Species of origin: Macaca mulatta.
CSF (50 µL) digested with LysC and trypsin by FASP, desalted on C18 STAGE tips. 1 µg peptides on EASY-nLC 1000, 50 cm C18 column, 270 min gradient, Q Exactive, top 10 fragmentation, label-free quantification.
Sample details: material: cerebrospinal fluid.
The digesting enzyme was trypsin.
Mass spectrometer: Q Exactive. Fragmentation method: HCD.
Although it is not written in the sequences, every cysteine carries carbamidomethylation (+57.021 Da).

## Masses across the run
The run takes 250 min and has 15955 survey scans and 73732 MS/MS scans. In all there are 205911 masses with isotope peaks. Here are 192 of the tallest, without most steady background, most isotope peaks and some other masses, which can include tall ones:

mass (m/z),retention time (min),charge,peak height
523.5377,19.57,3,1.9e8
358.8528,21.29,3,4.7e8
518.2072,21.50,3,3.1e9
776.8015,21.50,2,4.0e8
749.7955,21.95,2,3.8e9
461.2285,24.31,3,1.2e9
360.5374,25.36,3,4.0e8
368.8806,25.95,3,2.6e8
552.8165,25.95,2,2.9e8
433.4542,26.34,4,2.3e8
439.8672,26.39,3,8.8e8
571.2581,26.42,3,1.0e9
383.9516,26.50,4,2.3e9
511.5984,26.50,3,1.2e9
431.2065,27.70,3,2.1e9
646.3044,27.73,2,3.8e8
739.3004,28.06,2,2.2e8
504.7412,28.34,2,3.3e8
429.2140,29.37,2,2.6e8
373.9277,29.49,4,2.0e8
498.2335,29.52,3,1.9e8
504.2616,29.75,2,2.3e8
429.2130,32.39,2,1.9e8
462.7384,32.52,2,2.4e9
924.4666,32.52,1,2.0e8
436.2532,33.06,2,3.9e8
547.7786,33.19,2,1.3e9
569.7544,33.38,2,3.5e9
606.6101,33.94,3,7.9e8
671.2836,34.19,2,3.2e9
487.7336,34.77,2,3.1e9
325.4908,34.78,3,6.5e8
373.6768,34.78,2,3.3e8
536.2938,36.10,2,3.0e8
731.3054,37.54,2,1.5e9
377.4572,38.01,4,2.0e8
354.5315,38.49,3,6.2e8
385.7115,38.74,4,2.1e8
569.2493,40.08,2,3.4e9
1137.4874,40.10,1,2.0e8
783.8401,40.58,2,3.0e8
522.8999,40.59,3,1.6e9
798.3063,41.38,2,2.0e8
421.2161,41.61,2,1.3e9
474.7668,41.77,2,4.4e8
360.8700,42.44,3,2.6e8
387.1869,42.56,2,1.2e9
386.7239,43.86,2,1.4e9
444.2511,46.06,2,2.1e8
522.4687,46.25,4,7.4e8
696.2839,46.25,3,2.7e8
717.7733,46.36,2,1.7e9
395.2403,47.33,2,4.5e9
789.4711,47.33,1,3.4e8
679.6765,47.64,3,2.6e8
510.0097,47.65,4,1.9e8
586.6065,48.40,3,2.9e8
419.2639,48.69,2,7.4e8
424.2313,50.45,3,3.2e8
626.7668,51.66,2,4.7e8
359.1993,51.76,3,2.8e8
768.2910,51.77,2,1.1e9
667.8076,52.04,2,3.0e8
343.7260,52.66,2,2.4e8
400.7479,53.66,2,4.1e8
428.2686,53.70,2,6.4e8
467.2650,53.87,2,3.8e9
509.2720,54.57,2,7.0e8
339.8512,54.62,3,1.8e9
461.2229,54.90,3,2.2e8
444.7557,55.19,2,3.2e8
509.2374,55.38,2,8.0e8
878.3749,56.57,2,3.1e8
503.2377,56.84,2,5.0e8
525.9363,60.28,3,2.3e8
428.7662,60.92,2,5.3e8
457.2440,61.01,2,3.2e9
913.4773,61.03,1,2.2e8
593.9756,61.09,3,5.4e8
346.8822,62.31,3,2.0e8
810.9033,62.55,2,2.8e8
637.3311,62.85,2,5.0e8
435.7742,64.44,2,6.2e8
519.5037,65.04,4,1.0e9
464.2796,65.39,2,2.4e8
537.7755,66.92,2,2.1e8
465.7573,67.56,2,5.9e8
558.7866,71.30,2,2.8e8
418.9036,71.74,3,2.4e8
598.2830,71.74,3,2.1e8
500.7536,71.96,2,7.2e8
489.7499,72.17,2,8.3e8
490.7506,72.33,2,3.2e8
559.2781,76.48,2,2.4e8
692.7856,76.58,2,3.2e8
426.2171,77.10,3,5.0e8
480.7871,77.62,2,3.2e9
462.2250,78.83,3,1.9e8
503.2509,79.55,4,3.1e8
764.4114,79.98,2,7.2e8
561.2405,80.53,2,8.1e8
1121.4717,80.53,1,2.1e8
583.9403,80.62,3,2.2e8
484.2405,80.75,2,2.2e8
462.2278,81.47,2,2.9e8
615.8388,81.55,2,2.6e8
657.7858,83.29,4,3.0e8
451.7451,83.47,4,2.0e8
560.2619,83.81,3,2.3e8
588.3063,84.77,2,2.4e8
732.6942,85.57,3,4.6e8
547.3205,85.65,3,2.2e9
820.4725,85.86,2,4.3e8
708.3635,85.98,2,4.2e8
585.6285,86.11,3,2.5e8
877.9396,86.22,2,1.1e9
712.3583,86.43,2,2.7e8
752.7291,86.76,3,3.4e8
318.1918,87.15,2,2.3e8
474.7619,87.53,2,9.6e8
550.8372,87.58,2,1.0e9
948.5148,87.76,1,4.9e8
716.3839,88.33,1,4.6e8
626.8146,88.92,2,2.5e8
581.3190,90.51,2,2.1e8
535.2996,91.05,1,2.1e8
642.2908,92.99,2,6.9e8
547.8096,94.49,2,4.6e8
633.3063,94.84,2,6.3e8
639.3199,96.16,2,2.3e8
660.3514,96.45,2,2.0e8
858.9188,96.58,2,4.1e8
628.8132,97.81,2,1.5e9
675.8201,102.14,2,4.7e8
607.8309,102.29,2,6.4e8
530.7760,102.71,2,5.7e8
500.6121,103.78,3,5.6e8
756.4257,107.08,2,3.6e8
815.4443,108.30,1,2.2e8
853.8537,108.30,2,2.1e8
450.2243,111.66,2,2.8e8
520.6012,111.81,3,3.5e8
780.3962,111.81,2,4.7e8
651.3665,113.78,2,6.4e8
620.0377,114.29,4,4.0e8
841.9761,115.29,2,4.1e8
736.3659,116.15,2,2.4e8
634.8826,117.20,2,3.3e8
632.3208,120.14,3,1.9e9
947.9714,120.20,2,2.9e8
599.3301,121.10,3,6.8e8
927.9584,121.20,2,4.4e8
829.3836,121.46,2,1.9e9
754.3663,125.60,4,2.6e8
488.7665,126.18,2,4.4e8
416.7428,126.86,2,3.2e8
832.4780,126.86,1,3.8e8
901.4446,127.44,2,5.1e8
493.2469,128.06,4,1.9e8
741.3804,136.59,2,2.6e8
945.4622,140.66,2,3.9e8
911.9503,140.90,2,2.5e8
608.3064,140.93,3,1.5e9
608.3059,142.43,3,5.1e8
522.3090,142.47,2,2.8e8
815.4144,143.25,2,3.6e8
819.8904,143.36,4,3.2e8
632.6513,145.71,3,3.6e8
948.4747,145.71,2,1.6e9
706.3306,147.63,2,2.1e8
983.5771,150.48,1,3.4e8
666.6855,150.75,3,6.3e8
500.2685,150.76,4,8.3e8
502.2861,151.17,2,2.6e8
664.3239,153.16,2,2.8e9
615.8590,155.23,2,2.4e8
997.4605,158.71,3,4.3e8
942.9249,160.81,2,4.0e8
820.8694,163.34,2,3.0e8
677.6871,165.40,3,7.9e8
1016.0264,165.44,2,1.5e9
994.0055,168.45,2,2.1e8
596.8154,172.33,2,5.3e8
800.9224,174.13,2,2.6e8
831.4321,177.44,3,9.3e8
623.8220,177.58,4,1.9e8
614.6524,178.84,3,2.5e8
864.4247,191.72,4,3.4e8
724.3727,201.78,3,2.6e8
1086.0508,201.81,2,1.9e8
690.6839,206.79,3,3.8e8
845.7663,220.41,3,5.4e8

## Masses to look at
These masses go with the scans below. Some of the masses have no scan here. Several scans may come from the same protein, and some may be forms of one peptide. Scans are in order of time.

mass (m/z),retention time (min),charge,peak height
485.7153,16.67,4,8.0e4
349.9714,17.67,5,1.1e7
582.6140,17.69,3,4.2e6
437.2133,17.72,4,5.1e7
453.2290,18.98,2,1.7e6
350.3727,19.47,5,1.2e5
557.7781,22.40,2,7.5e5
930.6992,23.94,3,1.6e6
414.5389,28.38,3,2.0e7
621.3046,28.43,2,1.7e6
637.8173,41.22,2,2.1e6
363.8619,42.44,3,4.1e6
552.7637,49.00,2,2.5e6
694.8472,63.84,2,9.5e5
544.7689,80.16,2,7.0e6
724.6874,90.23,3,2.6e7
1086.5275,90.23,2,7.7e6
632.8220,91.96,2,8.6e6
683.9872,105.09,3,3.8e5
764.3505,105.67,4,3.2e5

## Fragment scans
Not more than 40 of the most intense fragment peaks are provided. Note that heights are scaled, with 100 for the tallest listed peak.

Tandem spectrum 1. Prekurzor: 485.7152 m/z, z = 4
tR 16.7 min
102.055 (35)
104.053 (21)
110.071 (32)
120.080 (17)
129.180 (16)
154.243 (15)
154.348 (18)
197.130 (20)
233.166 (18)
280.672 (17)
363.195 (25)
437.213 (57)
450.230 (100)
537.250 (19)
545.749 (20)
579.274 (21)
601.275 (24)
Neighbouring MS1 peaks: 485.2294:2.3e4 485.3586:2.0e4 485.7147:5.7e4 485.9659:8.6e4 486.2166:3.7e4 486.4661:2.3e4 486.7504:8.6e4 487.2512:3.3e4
Assigned peaks:
y_4	450.230
Imm-E	102.055
Imm-H	110.071
y_3	363.195
b_9^2	601.275
Imm-M	104.053
y_5	579.274
b_8^2	537.250
a_2	233.166
Imm-F	120.080
Sequence: FLHQERM(+15.99)DQCESSTR (probable)

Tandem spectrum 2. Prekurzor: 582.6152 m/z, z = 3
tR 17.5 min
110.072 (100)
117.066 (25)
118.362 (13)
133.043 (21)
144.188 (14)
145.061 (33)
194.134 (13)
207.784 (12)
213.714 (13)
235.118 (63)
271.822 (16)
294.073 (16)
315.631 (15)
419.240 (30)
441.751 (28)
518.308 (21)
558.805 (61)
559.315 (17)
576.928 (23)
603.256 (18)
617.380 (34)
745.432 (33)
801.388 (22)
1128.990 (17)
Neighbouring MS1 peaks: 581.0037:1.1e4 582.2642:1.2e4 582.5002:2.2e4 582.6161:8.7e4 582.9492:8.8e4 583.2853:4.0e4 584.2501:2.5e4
Assigned peaks:
Imm-H	110.072
int(HP)	235.118
y_9^2	558.805
y_5	617.380
y_6	745.432
b_2	145.061
y_3	419.240
y_7^2	441.751
a_2	117.066
y_13^2	801.388
y_4	518.308
Imm-C(cam)	133.043
Sequence: SGSCTHPHHQVVPFR (secure)

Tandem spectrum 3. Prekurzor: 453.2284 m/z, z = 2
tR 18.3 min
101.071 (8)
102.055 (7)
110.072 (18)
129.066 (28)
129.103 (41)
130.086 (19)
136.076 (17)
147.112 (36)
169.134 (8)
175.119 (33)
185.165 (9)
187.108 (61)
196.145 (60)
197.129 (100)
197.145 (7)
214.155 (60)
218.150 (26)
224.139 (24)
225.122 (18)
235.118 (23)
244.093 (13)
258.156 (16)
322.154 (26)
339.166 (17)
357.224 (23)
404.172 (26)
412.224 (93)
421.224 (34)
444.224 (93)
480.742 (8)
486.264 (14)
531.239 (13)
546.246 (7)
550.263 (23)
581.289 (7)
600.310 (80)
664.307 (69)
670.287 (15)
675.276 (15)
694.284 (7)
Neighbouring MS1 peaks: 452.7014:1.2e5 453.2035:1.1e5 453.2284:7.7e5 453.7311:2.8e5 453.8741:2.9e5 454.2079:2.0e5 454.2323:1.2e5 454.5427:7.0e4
Assigned peaks:
prec-18^2	444.224
y_5-64	600.310
y_5	664.307
a_2	214.155
y_3	421.224
y_1	175.119
y_2	322.154
b_2-18	224.139
y_3-64	357.224
y_4	550.263
b_2-17	225.122
b_3-17	339.166
y_2-64	258.156
y_4-64	486.264
a_1	101.071
Imm-E	102.055
Sequence: QINEVM(+15.99)R (secure)

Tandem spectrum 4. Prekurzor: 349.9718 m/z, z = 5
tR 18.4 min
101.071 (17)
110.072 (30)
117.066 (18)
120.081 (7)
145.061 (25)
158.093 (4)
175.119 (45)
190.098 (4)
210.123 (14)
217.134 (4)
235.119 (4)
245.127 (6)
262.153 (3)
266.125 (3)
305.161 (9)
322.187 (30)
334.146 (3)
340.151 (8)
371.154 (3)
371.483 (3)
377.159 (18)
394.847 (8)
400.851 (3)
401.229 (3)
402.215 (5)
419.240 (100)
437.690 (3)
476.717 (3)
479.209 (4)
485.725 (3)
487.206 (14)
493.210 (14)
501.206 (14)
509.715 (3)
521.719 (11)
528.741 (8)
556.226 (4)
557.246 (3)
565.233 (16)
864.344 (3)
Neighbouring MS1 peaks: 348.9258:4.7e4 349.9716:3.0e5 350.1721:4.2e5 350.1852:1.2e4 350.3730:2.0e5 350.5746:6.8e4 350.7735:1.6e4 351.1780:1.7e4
Assigned peaks:
y_3	419.240
y_1	175.119
y_2	322.187
Imm-H	110.072
b_2	145.061
b_10^3	377.159
a_2	117.066
Imm-Q	101.071
b_10^2	565.233
y_3^2	210.123
b_9^2	501.206
y_2-17	305.161
Imm-F	120.081
int(PF)	245.127
y_3-17	402.215
int(PF-28)	217.134
b_10-18^2	556.226
int(HP)	235.119
y_1-17	158.093
int(HQ)	266.125
y_3-18	401.229
b_8	864.344
Sequence: SGSCTHPHHQVVPFR (secure)

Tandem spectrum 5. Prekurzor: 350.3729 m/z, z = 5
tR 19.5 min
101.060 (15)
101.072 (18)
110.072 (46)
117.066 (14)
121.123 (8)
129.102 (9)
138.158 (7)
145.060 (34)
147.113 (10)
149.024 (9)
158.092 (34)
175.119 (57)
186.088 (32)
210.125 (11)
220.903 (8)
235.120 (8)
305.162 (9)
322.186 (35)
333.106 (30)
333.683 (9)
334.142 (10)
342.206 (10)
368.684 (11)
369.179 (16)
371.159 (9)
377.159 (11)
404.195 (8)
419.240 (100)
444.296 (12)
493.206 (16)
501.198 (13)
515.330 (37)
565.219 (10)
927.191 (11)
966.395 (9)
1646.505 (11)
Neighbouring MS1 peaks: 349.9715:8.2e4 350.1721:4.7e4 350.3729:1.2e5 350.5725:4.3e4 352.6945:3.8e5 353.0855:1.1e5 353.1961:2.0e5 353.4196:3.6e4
Assigned peaks:
y_3	419.240
y_1	175.119
Imm-H	110.072
y_2	322.186
b_2	145.060
y_1-17	158.092
Imm-Q	101.072
a_2	117.066
b_9^2	501.198
b_10^3	377.159
y_3^2	210.125
y_2-17	305.162
int(HP)	235.120
Sequence: SGSCTHPHHQVVPFR with an M+2 precursor (probable)

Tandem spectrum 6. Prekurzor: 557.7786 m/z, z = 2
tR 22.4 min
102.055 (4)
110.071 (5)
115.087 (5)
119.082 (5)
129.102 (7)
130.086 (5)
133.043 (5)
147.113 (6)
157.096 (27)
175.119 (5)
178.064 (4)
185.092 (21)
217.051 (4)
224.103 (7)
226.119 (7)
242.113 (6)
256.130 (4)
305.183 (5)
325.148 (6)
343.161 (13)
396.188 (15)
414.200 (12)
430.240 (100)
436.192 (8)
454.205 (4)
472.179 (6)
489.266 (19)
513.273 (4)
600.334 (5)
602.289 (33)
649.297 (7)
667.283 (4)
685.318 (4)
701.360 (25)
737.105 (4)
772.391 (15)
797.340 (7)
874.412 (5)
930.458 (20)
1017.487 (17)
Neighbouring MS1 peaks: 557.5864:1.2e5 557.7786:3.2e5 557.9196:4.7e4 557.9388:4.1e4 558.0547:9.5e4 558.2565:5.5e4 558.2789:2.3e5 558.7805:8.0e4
Assigned peaks:
y_4	430.240
y_6	602.289
a_2	157.096
y_7	701.360
b_2	185.092
y_10	930.458
y_11	1017.487
y_8	772.391
b_5-18	396.188
b_4	343.161
b_5	414.200
b_3-18	224.103
b_4-18	325.148
b_3	242.113
y_1	175.119
b_8	685.318
b_6	513.273
int(PSA)	256.130
Sequence: PSGTAVGDPSAR (secure)

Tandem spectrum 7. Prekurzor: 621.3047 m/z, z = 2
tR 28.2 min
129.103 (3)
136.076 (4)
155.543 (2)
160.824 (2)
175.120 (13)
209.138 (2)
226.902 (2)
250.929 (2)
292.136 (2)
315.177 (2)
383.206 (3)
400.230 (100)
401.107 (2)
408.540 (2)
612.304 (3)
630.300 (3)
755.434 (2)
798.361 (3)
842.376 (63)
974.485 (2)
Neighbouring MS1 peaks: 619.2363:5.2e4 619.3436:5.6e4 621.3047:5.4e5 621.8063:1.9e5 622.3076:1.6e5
Assigned peaks:
y_3	400.230
b_7	842.376
y_1	175.120
y_3-17	383.206
b_5	630.300
y_5	612.304
b_3	315.177
Sequence: TGRWEPDPQR (probable)

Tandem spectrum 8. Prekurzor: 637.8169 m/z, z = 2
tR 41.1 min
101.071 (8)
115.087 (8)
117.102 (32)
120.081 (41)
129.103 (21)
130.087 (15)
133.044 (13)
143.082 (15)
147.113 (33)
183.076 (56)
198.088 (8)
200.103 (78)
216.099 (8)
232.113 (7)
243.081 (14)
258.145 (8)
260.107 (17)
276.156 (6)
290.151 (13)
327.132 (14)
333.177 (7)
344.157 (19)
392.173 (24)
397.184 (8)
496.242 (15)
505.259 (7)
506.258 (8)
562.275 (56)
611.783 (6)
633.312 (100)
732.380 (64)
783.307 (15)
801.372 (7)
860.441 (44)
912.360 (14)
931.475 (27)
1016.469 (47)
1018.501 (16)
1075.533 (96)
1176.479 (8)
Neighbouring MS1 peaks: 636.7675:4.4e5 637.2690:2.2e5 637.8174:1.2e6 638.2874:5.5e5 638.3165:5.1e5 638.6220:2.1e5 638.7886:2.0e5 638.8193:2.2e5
Assigned peaks:
y_6	633.312
y_11	1075.533
b_2	200.103
y_7	732.380
y_5	562.275
b_2-17	183.076
y_8	860.441
y_9	931.475
y_3	392.173
b_4	344.157
y_10	1018.501
b_4-17	327.132
Imm-C(cam)	133.044
int(GSA)	216.099
Imm-Q	101.071
b_5-18	397.184
int(GSA-18)	198.088
y_4	505.259
Sequence: AQGSAQVAGLCGR (secure)

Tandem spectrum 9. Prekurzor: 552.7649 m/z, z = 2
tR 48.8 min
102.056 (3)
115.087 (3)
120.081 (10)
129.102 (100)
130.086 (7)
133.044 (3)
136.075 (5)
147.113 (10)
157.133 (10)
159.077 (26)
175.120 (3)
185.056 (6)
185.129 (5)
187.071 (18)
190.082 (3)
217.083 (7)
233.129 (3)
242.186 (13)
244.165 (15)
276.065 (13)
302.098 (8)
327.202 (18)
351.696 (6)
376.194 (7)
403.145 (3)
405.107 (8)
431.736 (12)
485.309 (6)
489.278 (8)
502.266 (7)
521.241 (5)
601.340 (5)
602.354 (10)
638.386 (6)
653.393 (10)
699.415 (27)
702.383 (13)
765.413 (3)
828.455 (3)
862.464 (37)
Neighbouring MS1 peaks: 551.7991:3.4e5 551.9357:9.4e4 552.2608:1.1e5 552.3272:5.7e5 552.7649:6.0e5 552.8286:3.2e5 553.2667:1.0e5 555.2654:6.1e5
Assigned peaks:
y_1-18	129.102
a_2	159.077
b_2	187.071
y_2	244.165
y_6	702.383
y_1	147.113
b_3	302.098
y_1-17	130.086
y_6-64	638.386
y_6^2	351.696
b_4	403.145
Sequence: DADTPM(+15.99)TLPK (secure)

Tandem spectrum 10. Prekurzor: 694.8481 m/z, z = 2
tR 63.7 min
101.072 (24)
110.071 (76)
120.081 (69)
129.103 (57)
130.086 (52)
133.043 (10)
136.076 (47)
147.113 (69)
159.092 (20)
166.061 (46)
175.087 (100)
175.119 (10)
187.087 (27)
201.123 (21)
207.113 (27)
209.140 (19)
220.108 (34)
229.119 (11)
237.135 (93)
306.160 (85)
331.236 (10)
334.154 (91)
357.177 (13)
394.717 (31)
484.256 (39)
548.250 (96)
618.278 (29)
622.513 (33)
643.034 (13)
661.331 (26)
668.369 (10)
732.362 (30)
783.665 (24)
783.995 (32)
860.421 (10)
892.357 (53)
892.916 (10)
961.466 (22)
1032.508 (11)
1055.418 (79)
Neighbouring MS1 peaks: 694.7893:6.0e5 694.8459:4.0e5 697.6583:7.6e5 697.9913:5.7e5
Assigned peaks:
y_4	548.250
y_6	732.362
y_5	661.331
Imm-Q	101.072
y_8	961.466
a_2	201.123
b_3	357.177
b_2	229.119
y_9	1032.508
y_7	860.421
y_6-64	668.369
y_1	175.119
Sequence: VEQATQAIPM(+15.99)ER (secure)

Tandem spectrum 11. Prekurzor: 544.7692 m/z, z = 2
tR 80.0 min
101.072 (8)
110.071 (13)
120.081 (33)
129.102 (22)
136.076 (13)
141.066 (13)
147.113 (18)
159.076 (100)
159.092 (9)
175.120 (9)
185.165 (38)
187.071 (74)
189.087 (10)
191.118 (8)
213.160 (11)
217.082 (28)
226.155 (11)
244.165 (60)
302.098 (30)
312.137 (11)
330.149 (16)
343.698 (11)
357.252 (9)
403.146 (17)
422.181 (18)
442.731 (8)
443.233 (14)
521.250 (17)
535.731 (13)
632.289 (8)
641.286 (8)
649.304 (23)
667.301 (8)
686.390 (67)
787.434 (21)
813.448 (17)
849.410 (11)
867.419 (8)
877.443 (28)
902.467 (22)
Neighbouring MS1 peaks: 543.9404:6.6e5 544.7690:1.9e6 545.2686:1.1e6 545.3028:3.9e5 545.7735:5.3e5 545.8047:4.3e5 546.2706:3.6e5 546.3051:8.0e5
Relative to scan 9, this peptide measures about 15.99 Da lighter. Shared peaks include scan 9's b_2, b_3, b_4, y_1 and y_2. Moved by the same mass, divided by the ion's charge: that scan's y_6 to 686.390, y_6^2 to 343.698.
Assigned peaks:
a_2	159.076
b_2	187.071
y_6	686.390
y_2	244.165
b_3	302.098
int(DT)	217.082
y_1-18	129.102
y_8	902.467
y_7	787.434
y_1	147.113
b_4	403.146
int(TPM)	330.149
int(PMTL)	443.233
int(TPM-18)	312.137
y_2-18	226.155
y_6^2	343.698
int(DT-28)	189.087
y_3	357.252
y_8-18^2	442.731
Sequence: DADTPMTLPK (secure)

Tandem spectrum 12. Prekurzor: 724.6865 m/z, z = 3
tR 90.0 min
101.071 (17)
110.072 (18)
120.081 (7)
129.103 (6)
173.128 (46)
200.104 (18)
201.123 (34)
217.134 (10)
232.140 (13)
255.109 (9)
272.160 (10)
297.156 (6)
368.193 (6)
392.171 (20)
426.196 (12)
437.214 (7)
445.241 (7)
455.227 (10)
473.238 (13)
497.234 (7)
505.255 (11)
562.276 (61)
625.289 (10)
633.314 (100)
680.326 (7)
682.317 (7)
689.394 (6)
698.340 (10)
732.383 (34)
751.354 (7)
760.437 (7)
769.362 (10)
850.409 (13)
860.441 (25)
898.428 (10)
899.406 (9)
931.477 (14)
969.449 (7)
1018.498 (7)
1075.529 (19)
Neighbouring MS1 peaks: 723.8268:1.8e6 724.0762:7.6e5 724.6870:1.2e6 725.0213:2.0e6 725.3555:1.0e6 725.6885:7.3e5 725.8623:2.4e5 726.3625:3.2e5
Compared with scan 8, this peptide measures about 897.42 Da heavier. Recurring here: that scan's y_3, y_4, y_5, y_6, y_7, y_8, y_9 and y_11.
Assigned peaks:
y_6	633.314
y_5	562.276
a_2	173.128
y_7	732.383
b_2	201.123
y_8	860.441
y_3	392.171
y_11	1075.529
int(AQ)	200.104
Imm-Q	101.071
y_9	931.477
b_6	473.238
y_18^2	850.409
y_2	232.140
int(PGAAE)	426.196
y_4	505.255
b_6-18	455.227
b_11	898.428
b_3	272.160
b_9	698.340
int(PGAAEA)	497.234
a_6	445.241
int(PGAA)	297.156
b_5-18	368.193
Sequence: SLAGGSPGAAEAQGSAQVAGLCGR (secure)

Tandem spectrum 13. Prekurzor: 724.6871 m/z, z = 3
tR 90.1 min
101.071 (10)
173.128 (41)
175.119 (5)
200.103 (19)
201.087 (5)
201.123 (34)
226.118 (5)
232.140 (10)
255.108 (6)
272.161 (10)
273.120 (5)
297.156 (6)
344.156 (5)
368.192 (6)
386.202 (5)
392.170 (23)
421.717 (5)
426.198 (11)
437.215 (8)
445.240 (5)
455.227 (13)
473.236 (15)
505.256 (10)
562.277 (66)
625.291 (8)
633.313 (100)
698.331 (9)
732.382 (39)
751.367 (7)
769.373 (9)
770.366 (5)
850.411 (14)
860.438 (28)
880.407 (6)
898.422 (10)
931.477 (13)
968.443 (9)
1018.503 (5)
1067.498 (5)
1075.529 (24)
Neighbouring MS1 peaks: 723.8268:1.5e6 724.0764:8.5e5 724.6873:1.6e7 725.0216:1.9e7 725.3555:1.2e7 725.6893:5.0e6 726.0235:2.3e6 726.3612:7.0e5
The same precursor as scan 12 and at about the same time. Shared peaks include that scan's y_4, y_5, y_6, y_7, y_8, y_9, y_11 and y_18^2.
Assigned peaks:
y_6	633.313
y_5	562.277
a_2	173.128
y_7	732.382
b_2	201.123
y_8	860.438
y_11	1075.529
y_3	392.170
int(AQ)	200.103
b_6	473.236
y_18^2	850.411
y_9	931.477
b_6-18	455.227
int(PGAAE)	426.198
Imm-Q	101.071
y_2	232.140
b_3	272.161
y_4	505.256
b_11	898.422
b_10-18	751.367
int(QGS-18)	255.108
b_5-18	368.192
b_11-18	880.407
int(PGAA)	297.156
y_10	1018.503
int(PGA)	226.118
int(QGS)	273.120
int(AE)	201.087
int(AQGS)	344.156
y_1	175.119
a_6	445.240
b_5	386.202
Sequence: SLAGGSPGAAEAQGSAQVAGLCGR (secure)

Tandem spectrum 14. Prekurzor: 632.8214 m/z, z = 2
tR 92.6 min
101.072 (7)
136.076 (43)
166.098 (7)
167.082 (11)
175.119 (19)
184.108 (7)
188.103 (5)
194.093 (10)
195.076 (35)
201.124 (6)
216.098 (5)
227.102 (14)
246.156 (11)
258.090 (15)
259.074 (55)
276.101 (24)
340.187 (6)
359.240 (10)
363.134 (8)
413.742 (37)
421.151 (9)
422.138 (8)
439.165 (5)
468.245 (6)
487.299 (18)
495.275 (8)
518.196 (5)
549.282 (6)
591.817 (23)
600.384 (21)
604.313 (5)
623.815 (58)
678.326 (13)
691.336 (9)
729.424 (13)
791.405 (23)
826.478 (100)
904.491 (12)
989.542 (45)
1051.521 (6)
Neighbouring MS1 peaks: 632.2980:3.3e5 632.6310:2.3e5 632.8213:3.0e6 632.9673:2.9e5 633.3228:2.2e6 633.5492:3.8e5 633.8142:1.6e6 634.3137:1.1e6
Assigned peaks:
y_7	826.478
prec-18^2	623.815
b_2-17	259.074
y_8	989.542
Imm-Y	136.076
y_7^2	413.742
b_2	276.101
y_5	600.384
y_1	175.119
y_4	487.299
b_2-18	258.090
int(PE)	227.102
y_6	729.424
y_2	246.156
y_3	359.240
b_3-18	421.151
y_8^2	495.275
b_3-17	422.138
a_1	101.072
int(PELQ)	468.245
int(PEL)	340.187
b_3	439.165
Sequence: QM(+15.99)YPELQIAR (secure)

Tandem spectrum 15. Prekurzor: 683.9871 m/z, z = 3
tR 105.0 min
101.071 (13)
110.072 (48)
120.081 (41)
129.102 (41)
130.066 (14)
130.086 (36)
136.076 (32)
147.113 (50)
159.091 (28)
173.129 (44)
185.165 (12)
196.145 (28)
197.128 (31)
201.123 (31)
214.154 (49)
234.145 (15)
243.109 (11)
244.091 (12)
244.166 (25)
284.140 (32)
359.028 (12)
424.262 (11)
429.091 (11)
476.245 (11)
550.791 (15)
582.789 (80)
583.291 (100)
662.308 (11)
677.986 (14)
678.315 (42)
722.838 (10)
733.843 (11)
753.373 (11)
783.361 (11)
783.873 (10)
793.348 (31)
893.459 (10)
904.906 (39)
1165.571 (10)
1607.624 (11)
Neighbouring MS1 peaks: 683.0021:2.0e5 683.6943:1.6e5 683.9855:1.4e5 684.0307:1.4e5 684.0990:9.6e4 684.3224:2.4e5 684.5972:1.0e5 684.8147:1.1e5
Assigned peaks:
y_1	147.113
a_2	214.154
prec-17^3	678.315
y_1-18	129.102
y_15^2	904.906
y_1-17	130.086
y_7	793.348
Imm-W	159.091
y_2	234.145
prec-18^3	677.986
a_1	101.071
y_6	662.308
y_4	476.245
y_13^2	783.361
Sequence: QINEVMREWAMADNQSK (secure)

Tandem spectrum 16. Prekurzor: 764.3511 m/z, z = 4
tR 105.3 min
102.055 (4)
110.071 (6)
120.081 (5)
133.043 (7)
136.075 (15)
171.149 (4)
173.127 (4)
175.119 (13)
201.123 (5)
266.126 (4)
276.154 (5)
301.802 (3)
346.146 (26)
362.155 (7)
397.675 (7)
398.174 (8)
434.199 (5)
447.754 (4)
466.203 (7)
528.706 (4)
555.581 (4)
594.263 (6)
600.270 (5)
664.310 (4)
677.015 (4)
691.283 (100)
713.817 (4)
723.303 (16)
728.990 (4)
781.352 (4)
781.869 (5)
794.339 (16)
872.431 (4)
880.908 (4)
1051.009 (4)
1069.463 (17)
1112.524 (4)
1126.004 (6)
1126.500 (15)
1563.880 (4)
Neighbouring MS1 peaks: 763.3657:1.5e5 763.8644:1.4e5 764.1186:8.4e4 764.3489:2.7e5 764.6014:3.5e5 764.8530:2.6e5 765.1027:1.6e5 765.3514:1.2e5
Assigned peaks:
y_6	691.283
y_6^2	346.146
b_20^2	1069.463
b_6	723.303
b_7	794.339
b_21^2+i	1126.500
y_1	175.119
Imm-C(cam)	133.043
b_7^2	397.675
b_6^2	362.155
b_4	466.203
Imm-H	110.071
b_21^2	1126.004
b_5	594.263
y_4	434.199
y_20^2	1051.009
b_19^3	664.310
Imm-E	102.055
b_2	266.126
Sequence: HQEAQEACSSQGLILHGSGM(+15.99)LLPCGSDR (probable)

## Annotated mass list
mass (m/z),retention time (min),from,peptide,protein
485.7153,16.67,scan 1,FLHQERM(+15.99)DQCESSTR,APLP1
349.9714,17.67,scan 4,SGSCTHPHHQVVPFR,APLP1
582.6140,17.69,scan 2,SGSCTHPHHQVVPFR,APLP1
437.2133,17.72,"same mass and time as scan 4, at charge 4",SGSCTHPHHQVVPFR,APLP1
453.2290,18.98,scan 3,QINEVM(+15.99)R,APLP1
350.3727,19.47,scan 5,SGSCTHPHHQVVPFR with an M+2 precursor,APLP1
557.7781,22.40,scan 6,PSGTAVGDPSAR,APLP1
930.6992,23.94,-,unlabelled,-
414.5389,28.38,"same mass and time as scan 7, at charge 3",TGRWEPDPQR,APLP1
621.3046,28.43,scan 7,TGRWEPDPQR,APLP1
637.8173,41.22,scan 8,AQGSAQVAGLCGR,APLP1
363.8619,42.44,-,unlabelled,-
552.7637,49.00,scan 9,DADTPM(+15.99)TLPK,a variant or close relative of APLP1
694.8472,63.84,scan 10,VEQATQAIPM(+15.99)ER,APLP1
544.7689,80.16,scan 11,DADTPMTLPK,a variant or close relative of APLP1
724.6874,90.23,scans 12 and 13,SLAGGSPGAAEAQGSAQVAGLCGR,APLP1
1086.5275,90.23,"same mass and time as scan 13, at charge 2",SLAGGSPGAAEAQGSAQVAGLCGR,APLP1
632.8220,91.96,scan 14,QM(+15.99)YPELQIAR,APLP1
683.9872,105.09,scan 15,QINEVMREWAMADNQSK,APLP1
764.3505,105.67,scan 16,HQEAQEACSSQGLILHGSGM(+15.99)LLPCGSDR,APLP1

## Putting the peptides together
- Scans 1, 2, 3, 4, 5, 6, 7, 8, 9, 10, 11, 12, 13, 14, 15 and 16: 12 peptides of Amyloid beta precursor like protein 1 (APLP1, I2CTB2) or of its close relatives.